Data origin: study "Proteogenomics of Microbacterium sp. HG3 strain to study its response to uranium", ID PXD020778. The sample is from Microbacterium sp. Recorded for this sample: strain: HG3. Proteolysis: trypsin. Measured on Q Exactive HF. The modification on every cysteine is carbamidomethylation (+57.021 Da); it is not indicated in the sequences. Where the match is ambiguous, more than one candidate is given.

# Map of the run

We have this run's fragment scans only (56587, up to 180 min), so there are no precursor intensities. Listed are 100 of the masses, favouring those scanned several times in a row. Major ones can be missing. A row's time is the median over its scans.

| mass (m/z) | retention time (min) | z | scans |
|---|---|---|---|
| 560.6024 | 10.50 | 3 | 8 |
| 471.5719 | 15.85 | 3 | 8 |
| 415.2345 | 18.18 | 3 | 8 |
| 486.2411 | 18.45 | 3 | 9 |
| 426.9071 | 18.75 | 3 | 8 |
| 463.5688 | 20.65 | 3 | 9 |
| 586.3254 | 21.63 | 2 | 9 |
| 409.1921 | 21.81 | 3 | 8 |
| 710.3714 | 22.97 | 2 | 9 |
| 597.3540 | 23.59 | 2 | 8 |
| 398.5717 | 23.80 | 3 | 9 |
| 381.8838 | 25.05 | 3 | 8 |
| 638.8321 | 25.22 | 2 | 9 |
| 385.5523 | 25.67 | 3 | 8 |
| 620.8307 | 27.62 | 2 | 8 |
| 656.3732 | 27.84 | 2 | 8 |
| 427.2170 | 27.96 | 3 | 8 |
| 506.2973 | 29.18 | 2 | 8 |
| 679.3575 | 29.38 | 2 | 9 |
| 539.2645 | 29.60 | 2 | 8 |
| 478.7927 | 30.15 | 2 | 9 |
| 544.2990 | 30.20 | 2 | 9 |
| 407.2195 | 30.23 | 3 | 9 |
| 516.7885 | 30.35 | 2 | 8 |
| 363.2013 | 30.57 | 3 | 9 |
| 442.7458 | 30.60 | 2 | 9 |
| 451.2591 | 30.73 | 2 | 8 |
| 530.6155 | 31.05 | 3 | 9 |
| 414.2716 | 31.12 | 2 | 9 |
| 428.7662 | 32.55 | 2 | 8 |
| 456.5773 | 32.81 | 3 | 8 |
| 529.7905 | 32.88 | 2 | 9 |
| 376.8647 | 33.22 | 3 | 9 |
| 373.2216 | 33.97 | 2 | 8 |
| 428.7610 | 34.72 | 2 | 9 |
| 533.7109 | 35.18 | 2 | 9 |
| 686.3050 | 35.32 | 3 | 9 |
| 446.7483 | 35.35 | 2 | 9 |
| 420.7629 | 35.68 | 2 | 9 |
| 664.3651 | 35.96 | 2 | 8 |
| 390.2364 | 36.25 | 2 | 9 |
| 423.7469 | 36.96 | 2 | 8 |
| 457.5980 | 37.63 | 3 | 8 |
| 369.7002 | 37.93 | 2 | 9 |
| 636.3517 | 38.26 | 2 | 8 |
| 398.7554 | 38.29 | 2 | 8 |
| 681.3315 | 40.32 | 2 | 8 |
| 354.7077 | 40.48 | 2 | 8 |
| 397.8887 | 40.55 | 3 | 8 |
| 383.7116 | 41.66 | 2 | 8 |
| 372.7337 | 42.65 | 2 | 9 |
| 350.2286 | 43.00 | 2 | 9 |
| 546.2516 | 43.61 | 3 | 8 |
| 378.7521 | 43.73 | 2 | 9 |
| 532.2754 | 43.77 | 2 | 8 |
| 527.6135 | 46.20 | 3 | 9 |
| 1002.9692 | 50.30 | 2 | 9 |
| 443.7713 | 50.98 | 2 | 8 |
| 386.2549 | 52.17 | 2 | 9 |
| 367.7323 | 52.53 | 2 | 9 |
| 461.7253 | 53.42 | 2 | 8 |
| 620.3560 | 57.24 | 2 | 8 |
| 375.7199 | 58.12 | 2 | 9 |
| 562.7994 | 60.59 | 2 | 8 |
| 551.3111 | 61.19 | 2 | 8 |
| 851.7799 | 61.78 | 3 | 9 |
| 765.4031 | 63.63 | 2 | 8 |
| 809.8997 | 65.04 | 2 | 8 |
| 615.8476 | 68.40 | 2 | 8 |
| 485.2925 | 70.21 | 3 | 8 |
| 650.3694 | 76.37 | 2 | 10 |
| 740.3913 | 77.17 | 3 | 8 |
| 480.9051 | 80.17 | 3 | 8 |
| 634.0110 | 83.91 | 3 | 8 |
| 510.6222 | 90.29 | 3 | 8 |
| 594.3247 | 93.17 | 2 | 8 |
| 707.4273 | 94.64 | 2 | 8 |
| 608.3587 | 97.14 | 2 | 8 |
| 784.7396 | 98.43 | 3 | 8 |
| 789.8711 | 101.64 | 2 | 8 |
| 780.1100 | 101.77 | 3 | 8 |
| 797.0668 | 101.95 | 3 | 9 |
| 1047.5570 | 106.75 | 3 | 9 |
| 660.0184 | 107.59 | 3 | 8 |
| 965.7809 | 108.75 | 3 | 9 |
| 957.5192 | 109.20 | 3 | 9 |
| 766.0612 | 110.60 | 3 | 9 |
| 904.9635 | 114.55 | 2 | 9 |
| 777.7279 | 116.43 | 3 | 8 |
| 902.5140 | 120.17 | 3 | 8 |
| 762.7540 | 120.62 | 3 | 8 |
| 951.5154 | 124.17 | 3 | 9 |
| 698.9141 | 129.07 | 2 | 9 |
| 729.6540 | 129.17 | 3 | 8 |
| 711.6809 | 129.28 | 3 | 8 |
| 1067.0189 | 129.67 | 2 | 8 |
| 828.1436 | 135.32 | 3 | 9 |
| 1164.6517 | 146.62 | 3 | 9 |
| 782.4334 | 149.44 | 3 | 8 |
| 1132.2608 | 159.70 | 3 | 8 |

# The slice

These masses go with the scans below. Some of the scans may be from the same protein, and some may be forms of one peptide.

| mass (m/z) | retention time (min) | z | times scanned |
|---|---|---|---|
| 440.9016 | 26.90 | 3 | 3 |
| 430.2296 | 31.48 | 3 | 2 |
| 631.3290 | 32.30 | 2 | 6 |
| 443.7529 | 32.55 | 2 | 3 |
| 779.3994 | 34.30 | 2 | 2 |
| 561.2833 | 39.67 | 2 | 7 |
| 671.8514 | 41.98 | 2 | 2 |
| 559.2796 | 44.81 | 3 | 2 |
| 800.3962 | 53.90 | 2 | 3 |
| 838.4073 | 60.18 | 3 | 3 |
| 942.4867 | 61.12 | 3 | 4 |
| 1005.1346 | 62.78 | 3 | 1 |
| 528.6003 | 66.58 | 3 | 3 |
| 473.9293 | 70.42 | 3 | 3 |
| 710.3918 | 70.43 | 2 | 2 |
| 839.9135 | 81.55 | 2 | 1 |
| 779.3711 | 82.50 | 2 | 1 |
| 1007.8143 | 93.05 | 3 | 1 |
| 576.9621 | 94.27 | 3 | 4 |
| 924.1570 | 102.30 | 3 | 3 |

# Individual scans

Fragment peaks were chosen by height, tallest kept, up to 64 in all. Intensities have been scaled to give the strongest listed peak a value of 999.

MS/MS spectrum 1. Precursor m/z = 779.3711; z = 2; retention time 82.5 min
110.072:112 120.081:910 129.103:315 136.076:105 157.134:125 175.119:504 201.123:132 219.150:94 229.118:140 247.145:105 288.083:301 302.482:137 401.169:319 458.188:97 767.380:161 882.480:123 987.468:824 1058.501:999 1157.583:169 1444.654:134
Interpreted peaks:
- 175.119: y1
- 767.380: y6
- 987.468: y8
- 1058.501: y9
- 1157.583: y10
- 1444.654: y13
- 229.118: b2
- 401.169: b4
- 201.123: a2
- 288.083: DGD internal
- 120.081: immonium F
- 136.076: immonium Y
Candidates:
- IDGDVAGYTFSWAR	99%

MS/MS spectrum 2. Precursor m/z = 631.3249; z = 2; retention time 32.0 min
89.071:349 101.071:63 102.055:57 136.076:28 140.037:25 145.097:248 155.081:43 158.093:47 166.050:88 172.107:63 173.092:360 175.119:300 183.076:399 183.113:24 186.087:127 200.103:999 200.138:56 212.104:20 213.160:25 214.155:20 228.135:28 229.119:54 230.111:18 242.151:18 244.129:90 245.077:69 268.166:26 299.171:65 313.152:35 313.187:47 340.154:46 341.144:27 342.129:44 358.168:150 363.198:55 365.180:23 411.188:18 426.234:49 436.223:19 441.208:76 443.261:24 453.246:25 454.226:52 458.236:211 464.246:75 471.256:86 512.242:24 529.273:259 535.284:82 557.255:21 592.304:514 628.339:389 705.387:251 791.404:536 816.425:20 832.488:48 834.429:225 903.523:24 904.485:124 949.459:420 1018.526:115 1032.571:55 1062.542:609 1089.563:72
Interpreted peaks:
- 175.119: y1
- 363.198: y3
- 464.246: y4
- 535.284: y5
- 592.304: y6
- 705.387: y7
- 834.429: y8
- 949.459: y9
- 1062.542: y10
- 200.103: b2
- 313.187: b3
- 557.255: b5
- 158.093: y1-NH3
- 816.425: y8-H2O
- 183.076: b2-NH3
- 411.188: b4-NH3
- 172.107: a2
- 212.104: GAT-H2O internal
- 214.155: QL-CO internal
- 229.119: LD internal
- 230.111: GAT internal
- 242.151: QL internal
- 245.077: DE internal
- 101.071: immonium Q
- 102.055: immonium E
Candidates:
- AQLDELGATSTR	99%
From: Nicotinate phosphoribosyltransferase (MLI01_11820, A0A4Y4B7V3, Microbacterium maritypicum)
Further peaks fit a co-eluting peptide: TAANLYVAPADR, charge 2, m/z 631.33; its peaks: b2 173.092, b3 244.129, y4 458.236, b5 471.256, y5 529.273, y6 628.339, y7 791.404, y8 904.485, y9 1018.526, y10 1089.563

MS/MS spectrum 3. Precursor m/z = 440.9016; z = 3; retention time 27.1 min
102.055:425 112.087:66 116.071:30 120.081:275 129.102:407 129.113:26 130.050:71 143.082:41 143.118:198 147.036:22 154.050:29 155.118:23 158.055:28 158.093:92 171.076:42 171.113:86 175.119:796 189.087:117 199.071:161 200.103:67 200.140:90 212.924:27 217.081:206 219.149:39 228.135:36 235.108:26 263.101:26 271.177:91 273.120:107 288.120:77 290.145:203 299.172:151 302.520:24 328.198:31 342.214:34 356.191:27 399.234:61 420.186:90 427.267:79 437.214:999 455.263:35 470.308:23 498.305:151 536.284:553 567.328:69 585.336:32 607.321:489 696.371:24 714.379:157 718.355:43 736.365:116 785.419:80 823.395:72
Interpreted peaks:
- 175.119: y1
- 290.145: y2
- 437.214: y3
- 536.284: y4
- 607.321: y5
- 736.365: y6
- 823.395: y7
- 200.140: b2
- 271.177: b3
- 342.214: b4
- 399.234: b5
- 498.305: b6
- 585.336: b7
- 714.379: b8
- 785.419: b9
- 158.093: y1-NH3
- 273.120: y2-NH3
- 420.186: y3-NH3
- 718.355: y6-H2O
- 567.328: b7-H2O
- 696.371: b8-H2O
- 470.308: a6
- 143.082: AA internal
- 143.118: AV-CO internal
- 171.113: AV internal
- 189.087: SE-CO internal
- 199.071: SE-H2O internal
- 200.103: AAG internal
- 217.081: SE internal
- 228.135: AGV internal
- 235.108: FD-CO internal
- 263.101: FD internal
- 288.120: SEA internal
- 299.172: AAGV internal
- 328.198: KAAG internal
- 102.055: immonium E
- 112.087: immonium R-NH3
- 120.081: immonium F
- 129.113: immonium R
Candidates:
- AKAAGVSEAVFDR	98%
From: 50S ribosomal protein L18 (rplR, A0ACD4B450, Microbacterium maritypicum)

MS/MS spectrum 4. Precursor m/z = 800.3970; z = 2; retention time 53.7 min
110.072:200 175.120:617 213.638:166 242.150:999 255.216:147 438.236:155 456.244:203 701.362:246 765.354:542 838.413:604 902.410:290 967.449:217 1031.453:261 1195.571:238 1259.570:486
Interpreted peaks:
- 175.120: y1
- 765.354: y7
- 902.410: y8
- 1031.453: y9
- 1259.570: y11
- 242.150: b3
- 456.244: b5
- 838.413: y8-CH4SO
- 1195.571: y11-CH4SO
- 438.236: b5-H2O
- 110.072: immonium H
Candidates:
- AGIVDLEHGIM[+15.9949]ASDR	99%

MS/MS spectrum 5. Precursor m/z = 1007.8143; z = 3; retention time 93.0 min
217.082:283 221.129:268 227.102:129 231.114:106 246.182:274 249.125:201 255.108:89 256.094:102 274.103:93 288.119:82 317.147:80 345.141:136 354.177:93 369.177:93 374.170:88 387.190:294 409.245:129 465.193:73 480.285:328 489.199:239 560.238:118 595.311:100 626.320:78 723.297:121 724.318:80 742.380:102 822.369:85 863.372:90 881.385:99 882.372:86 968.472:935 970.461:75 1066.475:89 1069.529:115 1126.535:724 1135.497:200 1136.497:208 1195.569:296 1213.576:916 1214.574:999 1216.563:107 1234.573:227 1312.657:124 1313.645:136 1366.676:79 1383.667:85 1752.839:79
Interpreted peaks:
- 246.182: y2
- 409.245: y3
- 480.285: y4
- 595.311: y5
- 742.380: y6
- 968.472: y8
- 1069.529: y9
- 1126.535: y10
- 1213.576: y11
- 1312.657: y12
- 1383.667: y13
- 249.125: b2
- 465.193: b4
- 881.385: b8
- 1066.475: b10
- 1195.569: y11-H2O
- 1366.676: y13-NH3
- 1752.839: y17-NH3
- 231.114: b2-H2O
- 863.372: b8-H2O
- 1135.497: b11-H2O
- 1136.497: b11-NH3
- 1234.573: b12-H2O
- 221.129: a2
- 217.082: SE internal
- 227.102: PE internal
- 256.094: GTD-H2O internal
- 274.103: GTD internal
- 288.119: TDA internal
- 345.141: GTDA internal
- 374.170: PEF internal
- 387.190: LGTD internal
- 489.199: PEFD internal
- 560.238: PEFDA internal
- 723.297: PEFDAY internal
- 1214.574: y11 isotope
Candidates:
- FTSETDSINASVLGTDAVSGTPEFDAYVK	99%

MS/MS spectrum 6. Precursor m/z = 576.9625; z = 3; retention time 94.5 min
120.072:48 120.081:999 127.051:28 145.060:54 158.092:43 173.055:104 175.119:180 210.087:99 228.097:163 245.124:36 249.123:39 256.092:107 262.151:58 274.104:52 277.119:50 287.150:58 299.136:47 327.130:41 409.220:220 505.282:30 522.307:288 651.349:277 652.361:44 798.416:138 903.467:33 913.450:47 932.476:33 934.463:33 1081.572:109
Interpreted peaks:
- 175.119: y1
- 262.151: y2
- 409.220: y3
- 522.307: y4
- 651.349: y5
- 798.416: y6
- 1081.572: y9
- 173.055: b2
- 274.104: b3
- 158.092: y1-NH3
- 245.124: y2-NH3
- 505.282: y4-NH3
- 256.092: b3-H2O
- 327.130: b4-H2O
- 913.450: b9-H2O
- 145.060: a2
- 249.123: FE-CO internal
- 277.119: FE internal
- 120.081: immonium F
Candidates:
- DGTAFRPSVFELFSR	99%
From: Nicotinate phosphoribosyltransferase (MLI01_11820, A0A4Y4B7V3, Microbacterium maritypicum)

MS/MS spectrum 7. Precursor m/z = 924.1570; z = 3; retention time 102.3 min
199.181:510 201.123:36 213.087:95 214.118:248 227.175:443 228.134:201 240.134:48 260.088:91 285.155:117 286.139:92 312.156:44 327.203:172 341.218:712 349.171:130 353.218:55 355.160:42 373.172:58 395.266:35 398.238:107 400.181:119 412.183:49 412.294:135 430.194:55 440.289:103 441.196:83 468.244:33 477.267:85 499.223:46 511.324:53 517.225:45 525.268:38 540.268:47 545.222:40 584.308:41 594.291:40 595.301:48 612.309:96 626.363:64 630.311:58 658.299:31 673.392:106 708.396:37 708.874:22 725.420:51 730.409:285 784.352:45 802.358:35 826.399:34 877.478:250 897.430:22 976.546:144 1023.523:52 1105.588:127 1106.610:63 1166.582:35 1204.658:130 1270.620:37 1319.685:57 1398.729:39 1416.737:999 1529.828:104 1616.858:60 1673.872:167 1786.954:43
Interpreted peaks:
- 349.171: y3
- 477.267: y4
- 673.392: y6
- 730.409: y7
- 877.478: y8
- 976.546: y9
- 1105.588: y10
- 1204.658: y11
- 1319.685: y12
- 1416.737: y13
- 708.874: y13++
- 1529.828: y14
- 1616.858: y15
- 1673.872: y16
- 1786.954: y17
- 1023.523: y20++
- 227.175: b2
- 341.218: b3
- 440.289: b4
- 511.324: b5
- 725.420: b7
- 1398.729: y13-H2O
- 708.396: b7-NH3
- 199.181: a2
- 412.294: a4
- 201.123: SL internal
- 213.087: PD internal
- 214.118: NV internal
- 228.134: LN internal
- 260.088: SGD internal
- 285.155: NVA internal
- 286.139: VAD internal
- 312.156: PDV internal
- 327.203: LNV internal
- 373.172: ADVS internal
- 398.238: LNVA internal
- 400.181: NVAD internal
- 441.196: PDVE internal
- 540.268: PDVEV internal
Candidates:
- ILNVADVSGDLGSLPDVEVFGPVKSDK	75%
- ILNVADVSGDIGSLPDVEVFGPVKSDK	25%

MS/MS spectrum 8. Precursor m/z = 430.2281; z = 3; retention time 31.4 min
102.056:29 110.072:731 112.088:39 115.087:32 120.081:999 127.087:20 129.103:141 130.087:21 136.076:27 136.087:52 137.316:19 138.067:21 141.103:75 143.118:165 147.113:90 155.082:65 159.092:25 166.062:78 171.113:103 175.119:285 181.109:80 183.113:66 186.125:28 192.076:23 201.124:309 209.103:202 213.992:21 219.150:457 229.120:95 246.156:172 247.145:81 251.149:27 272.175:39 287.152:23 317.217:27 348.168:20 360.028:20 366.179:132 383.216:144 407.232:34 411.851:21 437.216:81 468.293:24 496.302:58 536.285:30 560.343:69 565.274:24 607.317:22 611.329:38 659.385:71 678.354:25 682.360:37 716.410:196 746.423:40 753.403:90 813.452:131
Interpreted peaks:
- 175.119: y1
- 246.156: y2
- 383.216: y3
- 496.302: y4
- 611.329: y5
- 682.360: y6
- 753.403: y7
- 229.120: b2
- 366.179: b3
- 437.216: b4
- 536.285: b5
- 607.317: b6
- 678.354: b7
- 348.168: b3-H2O
- 201.124: a2
- 110.072: immonium H
- 112.088: immonium R-NH3
Candidates:
- DLHAVAADLHAR	90%

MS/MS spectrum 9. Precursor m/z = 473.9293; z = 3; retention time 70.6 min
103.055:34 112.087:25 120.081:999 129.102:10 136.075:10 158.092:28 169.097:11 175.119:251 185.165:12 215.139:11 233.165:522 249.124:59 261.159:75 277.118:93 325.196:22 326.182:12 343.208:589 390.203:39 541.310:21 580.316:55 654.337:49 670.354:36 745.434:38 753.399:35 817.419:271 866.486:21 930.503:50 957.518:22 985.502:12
Interpreted peaks:
- 175.119: y1
- 343.208: y3
- 580.316: y10++
- 261.159: b2
- 158.092: y1-NH3
- 325.196: y3-H2O
- 326.182: y3-NH3
- 654.337: y6-NH3
- 753.399: y7-NH3
- 866.486: y8-NH3
- 233.165: a2
- 169.097: PA internal
- 249.124: FE-CO internal
- 277.118: FE internal
- 390.203: IFE internal
- 112.087: immonium R-NH3
- 120.081: immonium F
Candidates:
- FIFELVGRDPAR	90%

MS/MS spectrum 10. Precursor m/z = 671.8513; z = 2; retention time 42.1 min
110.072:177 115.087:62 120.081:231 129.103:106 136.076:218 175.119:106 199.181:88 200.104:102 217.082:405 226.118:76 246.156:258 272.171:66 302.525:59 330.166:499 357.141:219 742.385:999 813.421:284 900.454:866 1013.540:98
Interpreted peaks:
- 175.119: y1
- 246.156: y2
- 742.385: y8
- 813.421: y9
- 900.454: y10
- 1013.540: y11
- 217.082: b2
- 330.166: b3
- 200.104: GAA internal
- 226.118: APG internal
Candidates:
- TDLISAPGAAAEAR	99%

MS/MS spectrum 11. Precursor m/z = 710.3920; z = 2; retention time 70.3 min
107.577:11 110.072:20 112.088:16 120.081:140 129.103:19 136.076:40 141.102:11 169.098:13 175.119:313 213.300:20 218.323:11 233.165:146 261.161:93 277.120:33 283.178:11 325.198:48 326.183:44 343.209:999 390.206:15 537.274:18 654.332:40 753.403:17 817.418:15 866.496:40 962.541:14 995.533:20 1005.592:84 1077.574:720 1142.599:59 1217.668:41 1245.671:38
Same neutral mass as scan 9, at another charge and at about the same time. The peaks in common include that scan's b2, y1 and y3.
Interpreted peaks:
- 175.119: y1
- 343.209: y3
- 261.161: b2
- 537.274: b4
- 962.541: b8
- 1077.574: b9
- 1245.671: b11
- 325.198: y3-H2O
- 326.183: y3-NH3
- 654.332: y6-NH3
- 753.403: y7-NH3
- 866.496: y8-NH3
- 995.533: y9-NH3
- 1142.599: y10-NH3
- 233.165: a2
- 1217.668: a11
- 141.102: PA-CO internal
- 169.098: PA internal
- 277.120: FE internal
- 390.206: IFE internal
- 112.088: immonium R-NH3
- 120.081: immonium F
Candidates:
- FIFELVGRDPAR	90%

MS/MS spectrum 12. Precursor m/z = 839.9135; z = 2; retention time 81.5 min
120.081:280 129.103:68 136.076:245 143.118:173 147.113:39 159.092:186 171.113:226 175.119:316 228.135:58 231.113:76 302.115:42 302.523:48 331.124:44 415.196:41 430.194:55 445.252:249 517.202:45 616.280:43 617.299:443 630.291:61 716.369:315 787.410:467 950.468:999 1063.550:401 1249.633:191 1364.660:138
Interpreted peaks:
- 175.119: y1
- 445.252: y4
- 617.299: y6
- 716.369: y7
- 787.410: y8
- 950.468: y9
- 1063.550: y10
- 1249.633: y11
- 1364.660: y12
- 171.113: b2
- 228.135: b3
- 430.194: b5
- 616.280: b6
- 143.118: a2
- 302.115: DW internal
- 331.124: AGSD internal
- 415.196: DWL internal
- 136.076: immonium Y
- 159.092: immonium W
Candidates:
- VAGSDWLYAVGDVNGR	99%

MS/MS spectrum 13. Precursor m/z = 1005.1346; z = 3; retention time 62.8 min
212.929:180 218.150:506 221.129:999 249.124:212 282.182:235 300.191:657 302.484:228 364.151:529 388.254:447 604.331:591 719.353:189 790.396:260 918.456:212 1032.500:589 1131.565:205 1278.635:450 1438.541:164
Interpreted peaks:
- 218.150: y2
- 388.254: y4
- 604.331: y6
- 719.353: y7
- 790.396: y8
- 918.456: y9
- 1032.500: y10
- 1131.565: y11
- 1278.635: y12
- 300.191: b3
- 282.182: b3-H2O
- 221.129: TF-CO internal
- 249.124: TF internal
- 364.151: TFD internal
Candidates:
- VVTFDSDTNPECRDVFVNQADSEGIAK	90%

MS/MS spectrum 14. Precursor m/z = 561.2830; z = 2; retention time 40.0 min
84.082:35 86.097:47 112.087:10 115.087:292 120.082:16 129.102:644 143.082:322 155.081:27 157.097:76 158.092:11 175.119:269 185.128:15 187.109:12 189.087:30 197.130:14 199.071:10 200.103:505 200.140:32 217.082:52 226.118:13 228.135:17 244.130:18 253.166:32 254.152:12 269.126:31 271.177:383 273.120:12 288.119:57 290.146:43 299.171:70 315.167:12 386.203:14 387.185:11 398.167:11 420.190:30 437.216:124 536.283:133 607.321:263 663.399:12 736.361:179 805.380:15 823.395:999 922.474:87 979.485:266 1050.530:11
Compared with scan 3, the neutral mass is about 199.13 Da lighter. Recurring here: scan 3's y1, y2, y3, y4, y5, y6 and y7. Moved by the same mass: that scan's b4 to 143.082 (b2 here), b5 to 200.103 (b3 here), b6 to 299.171 (b4 here), b7 to 386.203 (b5 here).
Interpreted peaks:
- 175.119: y1
- 290.146: y2
- 437.216: y3
- 536.283: y4
- 607.321: y5
- 736.361: y6
- 823.395: y7
- 979.485: y9
- 1050.530: y10
- 143.082: b2
- 200.103: b3
- 299.171: b4
- 386.203: b5
- 158.092: y1-NH3
- 273.120: y2-NH3
- 420.190: y3-NH3
- 805.380: y7-H2O
- 115.087: a2
- 271.177: a4
- 129.102: GV-CO internal
- 157.097: GV internal
- 187.109: VS internal
- 189.087: SE-CO internal
- 199.071: SE-H2O internal
- 217.082: SE internal
- 226.118: GVS-H2O internal
- 228.135: AGV internal
- 244.130: GVS internal
- 288.119: SEA internal
- 315.167: AGVS internal
- 387.185: VSEA internal
- 112.087: immonium R-NH3
- 120.082: immonium F
Candidates:
- AAGVSEAVFDR	99%
From: 50S ribosomal protein L18 (rplR, A0ACD4B450, Microbacterium maritypicum)

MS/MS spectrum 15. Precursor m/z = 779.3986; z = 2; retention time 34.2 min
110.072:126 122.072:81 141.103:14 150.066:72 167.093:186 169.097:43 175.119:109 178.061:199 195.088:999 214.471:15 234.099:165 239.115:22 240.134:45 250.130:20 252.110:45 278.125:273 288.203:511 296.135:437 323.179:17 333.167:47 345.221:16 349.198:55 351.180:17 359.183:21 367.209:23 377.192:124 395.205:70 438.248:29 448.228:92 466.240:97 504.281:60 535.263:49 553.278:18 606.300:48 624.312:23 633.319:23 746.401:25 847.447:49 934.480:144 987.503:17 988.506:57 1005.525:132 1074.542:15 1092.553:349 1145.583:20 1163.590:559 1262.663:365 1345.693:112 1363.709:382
Interpreted peaks:
- 175.119: y1
- 288.203: y2
- 504.281: y4
- 633.319: y5
- 746.401: y6
- 847.447: y7
- 934.480: y8
- 1005.525: y9
- 1092.553: y10
- 1163.590: y11
- 1262.663: y12
- 1363.709: y13
- 195.088: b2
- 296.135: b3
- 395.205: b4
- 466.240: b5
- 553.278: b6
- 624.312: b7
- 987.503: y9-H2O
- 988.506: y9-NH3
- 1074.542: y10-H2O
- 1145.583: y11-H2O
- 1345.693: y13-H2O
- 278.125: b3-H2O
- 377.192: b4-H2O
- 448.228: b5-H2O
- 535.263: b6-H2O
- 606.300: b7-H2O
- 167.093: a2
- 367.209: a4
- 438.248: a5
- 239.115: HT internal
- 110.072: immonium H
Candidates:
- GHTVASASTLETDLR	99%
From: 50S ribosomal protein L18 (rplR, A0ACD4B450, Microbacterium maritypicum)

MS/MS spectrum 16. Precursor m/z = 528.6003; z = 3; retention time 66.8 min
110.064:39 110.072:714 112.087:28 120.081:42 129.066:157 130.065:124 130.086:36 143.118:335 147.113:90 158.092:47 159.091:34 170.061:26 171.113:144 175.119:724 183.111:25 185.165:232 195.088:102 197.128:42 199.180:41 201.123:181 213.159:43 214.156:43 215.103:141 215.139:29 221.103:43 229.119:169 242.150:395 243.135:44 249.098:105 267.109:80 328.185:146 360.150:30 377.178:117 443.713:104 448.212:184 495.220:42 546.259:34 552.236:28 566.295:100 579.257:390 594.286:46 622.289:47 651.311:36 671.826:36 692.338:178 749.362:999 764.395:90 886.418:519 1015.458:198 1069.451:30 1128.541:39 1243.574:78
Compared with scan 4, the neutral mass is about 16.00 Da lighter. Recurring here: that scan's b3 and y1. Moved by the same mass: that scan's y7 to 749.362, y8 to 886.418, y9 to 1015.458, y11 to 1243.574.
Interpreted peaks:
- 175.119: y1
- 377.178: y3
- 448.212: y4
- 579.257: y5
- 692.338: y6
- 749.362: y7
- 886.418: y8
- 443.713: y8++
- 1015.458: y9
- 1128.541: y10
- 1243.574: y11
- 622.289: y11++
- 671.826: y12++
- 129.066: b2
- 242.150: b3
- 158.092: y1-NH3
- 360.150: y3-NH3
- 214.156: a3
- 143.118: GI-CO internal
- 171.113: GI internal
- 185.165: IV-CO internal
- 195.088: HG internal
- 201.123: DL-CO internal
- 213.159: IV internal
- 215.103: VD internal
- 215.139: LE-CO internal
- 229.119: DL internal
- 243.135: LE internal
- 249.098: EH-H2O internal
- 267.109: EH internal
- 328.185: IVD internal
- 495.220: DLEH internal
- 110.072: immonium H
- 112.087: immonium R-NH3
Candidates:
- AGIVDLEHGIMASDR	99%

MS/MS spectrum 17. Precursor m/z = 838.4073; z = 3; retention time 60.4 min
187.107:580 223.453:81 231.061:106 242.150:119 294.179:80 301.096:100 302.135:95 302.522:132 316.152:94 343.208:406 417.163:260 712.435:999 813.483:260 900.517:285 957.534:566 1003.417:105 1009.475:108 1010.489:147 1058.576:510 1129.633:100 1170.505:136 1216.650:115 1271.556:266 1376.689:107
Interpreted peaks: no ion series assigned
Candidates: unassigned

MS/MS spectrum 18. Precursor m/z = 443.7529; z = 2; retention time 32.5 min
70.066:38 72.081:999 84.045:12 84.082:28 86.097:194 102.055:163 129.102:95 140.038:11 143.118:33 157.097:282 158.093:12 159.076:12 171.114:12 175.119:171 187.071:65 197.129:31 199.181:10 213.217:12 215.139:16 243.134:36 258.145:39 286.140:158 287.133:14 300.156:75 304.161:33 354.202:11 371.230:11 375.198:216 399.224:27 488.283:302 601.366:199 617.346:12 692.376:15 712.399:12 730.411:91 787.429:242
Interpreted peaks:
- 175.119: y1
- 304.161: y2
- 375.198: y3
- 488.283: y4
- 601.366: y5
- 730.411: y6
- 787.429: y7
- 157.097: b2
- 286.140: b3
- 399.224: b4
- 158.093: y1-NH3
- 287.133: y2-NH3
- 129.102: a2
- 258.145: a3
- 371.230: a4
- 159.076: GE-CO internal
- 187.071: GE internal
- 215.139: EL-CO internal
- 243.134: EL internal
- 300.156: GEL internal
- 72.081: immonium V
- 84.045: immonium E-H2O
- 86.097: immonium L/I
- 102.055: immonium E
Candidates:
- VGELLAER	99%
From: 50S ribosomal protein L18 (rplR, A0ACD4B450, Microbacterium maritypicum)

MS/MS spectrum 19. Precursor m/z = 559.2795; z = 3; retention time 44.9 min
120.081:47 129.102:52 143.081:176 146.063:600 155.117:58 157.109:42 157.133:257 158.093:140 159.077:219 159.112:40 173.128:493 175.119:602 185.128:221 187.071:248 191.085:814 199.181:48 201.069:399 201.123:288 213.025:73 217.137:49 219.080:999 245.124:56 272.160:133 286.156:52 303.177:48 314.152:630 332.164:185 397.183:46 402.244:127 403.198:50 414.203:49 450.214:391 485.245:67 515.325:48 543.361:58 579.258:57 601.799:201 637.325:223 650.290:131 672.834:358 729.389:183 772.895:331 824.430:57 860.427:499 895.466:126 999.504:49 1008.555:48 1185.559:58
Interpreted peaks:
- 175.119: y1
- 450.214: y4
- 579.258: y5
- 650.290: y6
- 860.427: y8
- 601.799: y11++
- 637.325: y12++
- 672.834: y13++
- 729.389: y14++
- 772.895: y15++
- 219.080: b2
- 332.164: b3
- 403.198: b4
- 157.109: y1-H2O
- 158.093: y1-NH3
- 245.124: y2-NH3
- 999.504: y9-NH3
- 1185.559: y11-NH3
- 201.069: b2-H2O
- 314.152: b3-H2O
- 191.085: a2
- 143.081: AA internal
- 157.133: IA-CO internal
- 159.077: GE-CO internal
- 173.128: SI-CO internal
- 185.128: IA internal
- 187.071: GE internal
- 201.123: SI internal
- 272.160: SIA internal
Candidates:
- MSIAAGERPLAEMGSR	99%
From: Nicotinate phosphoribosyltransferase (MLI01_11820, A0A4Y4B7V3, Microbacterium maritypicum)

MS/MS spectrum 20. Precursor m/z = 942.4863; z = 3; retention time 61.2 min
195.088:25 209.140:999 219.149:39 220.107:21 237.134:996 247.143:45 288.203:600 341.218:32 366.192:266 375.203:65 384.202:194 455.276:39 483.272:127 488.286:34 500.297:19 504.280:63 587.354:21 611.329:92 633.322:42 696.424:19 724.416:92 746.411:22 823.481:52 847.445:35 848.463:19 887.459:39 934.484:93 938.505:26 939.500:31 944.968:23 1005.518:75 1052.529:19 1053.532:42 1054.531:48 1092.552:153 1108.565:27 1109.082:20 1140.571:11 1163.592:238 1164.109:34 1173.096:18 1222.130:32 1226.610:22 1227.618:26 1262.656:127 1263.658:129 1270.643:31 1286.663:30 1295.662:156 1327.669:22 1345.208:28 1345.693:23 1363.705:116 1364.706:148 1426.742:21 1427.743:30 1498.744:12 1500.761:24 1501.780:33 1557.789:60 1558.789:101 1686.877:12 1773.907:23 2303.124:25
Compared with scan 15, this peptide measures about 1267.65 Da heavier. Shared peaks include that scan's y6, y7, y8, y9, y10, y11, y12 and y13.
Interpreted peaks:
- 288.203: y2
- 504.280: y4
- 633.322: y5
- 746.411: y6
- 847.445: y7
- 934.484: y8
- 1005.518: y9
- 1092.552: y10
- 1163.592: y11
- 1262.656: y12
- 1363.705: y13
- 1500.761: y14
- 1557.789: y15
- 237.134: b2
- 384.202: b3
- 483.272: b4
- 611.329: b5
- 724.416: b6
- 823.481: b7
- 938.505: b8
- 1053.532: b9
- 1140.571: b10
- 1345.693: y13-H2O
- 1286.663: y24-NH3++
- 366.192: b3-H2O
- 209.140: a2
- 455.276: a4
- 195.088: GH internal
- 219.149: VF-CO internal
- 247.143: VF internal
- 341.218: VQL internal
- 375.203: FVQ internal
- 488.286: FVQL internal
- 939.500: b8 isotope
- 1054.531: b9 isotope
- 1263.658: y12 isotope
- 1364.706: y13 isotope
- 1558.789: y15 isotope
Candidates:
- HVFVQLVDDSKGHTVASASTLETDLR	99%
From: 50S ribosomal protein L18 (rplR, A0ACD4B450, Microbacterium maritypicum)

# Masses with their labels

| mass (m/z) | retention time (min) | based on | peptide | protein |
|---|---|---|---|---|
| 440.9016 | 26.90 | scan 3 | AKAAGVSEAVFDR | rplR |
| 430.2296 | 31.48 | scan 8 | DLHAVAADLHAR | - |
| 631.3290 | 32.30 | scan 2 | AQLDELGATSTR | Nicotinate phosphoribosyltransferase (A0A4Y4B7V3) |
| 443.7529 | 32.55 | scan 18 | VGELLAER | rplR |
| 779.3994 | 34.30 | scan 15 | GHTVASASTLETDLR | rplR |
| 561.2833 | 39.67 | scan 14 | AAGVSEAVFDR | rplR |
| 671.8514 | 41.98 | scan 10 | TDLISAPGAAAEAR | - |
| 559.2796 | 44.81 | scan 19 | MSIAAGERPLAEMGSR | Nicotinate phosphoribosyltransferase (A0A4Y4B7V3) |
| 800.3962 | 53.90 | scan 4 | AGIVDLEHGIM[+15.9949]ASDR | - |
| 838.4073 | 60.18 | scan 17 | unassigned | - |
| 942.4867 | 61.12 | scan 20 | HVFVQLVDDSKGHTVASASTLETDLR | rplR |
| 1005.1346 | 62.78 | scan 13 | VVTFDSDTNPECRDVFVNQADSEGIAK | - |
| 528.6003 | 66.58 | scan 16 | AGIVDLEHGIMASDR | - |
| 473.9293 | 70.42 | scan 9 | FIFELVGRDPAR | - |
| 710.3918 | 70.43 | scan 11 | FIFELVGRDPAR | - |
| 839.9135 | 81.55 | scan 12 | VAGSDWLYAVGDVNGR | - |
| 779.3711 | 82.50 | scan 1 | IDGDVAGYTFSWAR | - |
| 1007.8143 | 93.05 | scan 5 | FTSETDSINASVLGTDAVSGTPEFDAYVK | - |
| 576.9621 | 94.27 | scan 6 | DGTAFRPSVFELFSR | Nicotinate phosphoribosyltransferase (A0A4Y4B7V3) |
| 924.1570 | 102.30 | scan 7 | ILNVADVSGDLGSLPDVEVFGPVKSDK (I or L uncertain) | - |

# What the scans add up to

- Scans 2, 6 and 19: 3 peptides of Nicotinate phosphoribosyltransferase (MLI01_11820, A0A4Y4B7V3, Microbacterium maritypicum). These scans cover residues 23-37, 143-158 and 266-277 of its 441 residues.
- Scans 3, 14, 15, 18 and 20: 5 peptides of 50S ribosomal protein L18 (rplR, A0ACD4B450, Microbacterium maritypicum). These scans cover residues 38-63 and 76-96 of its 119 residues.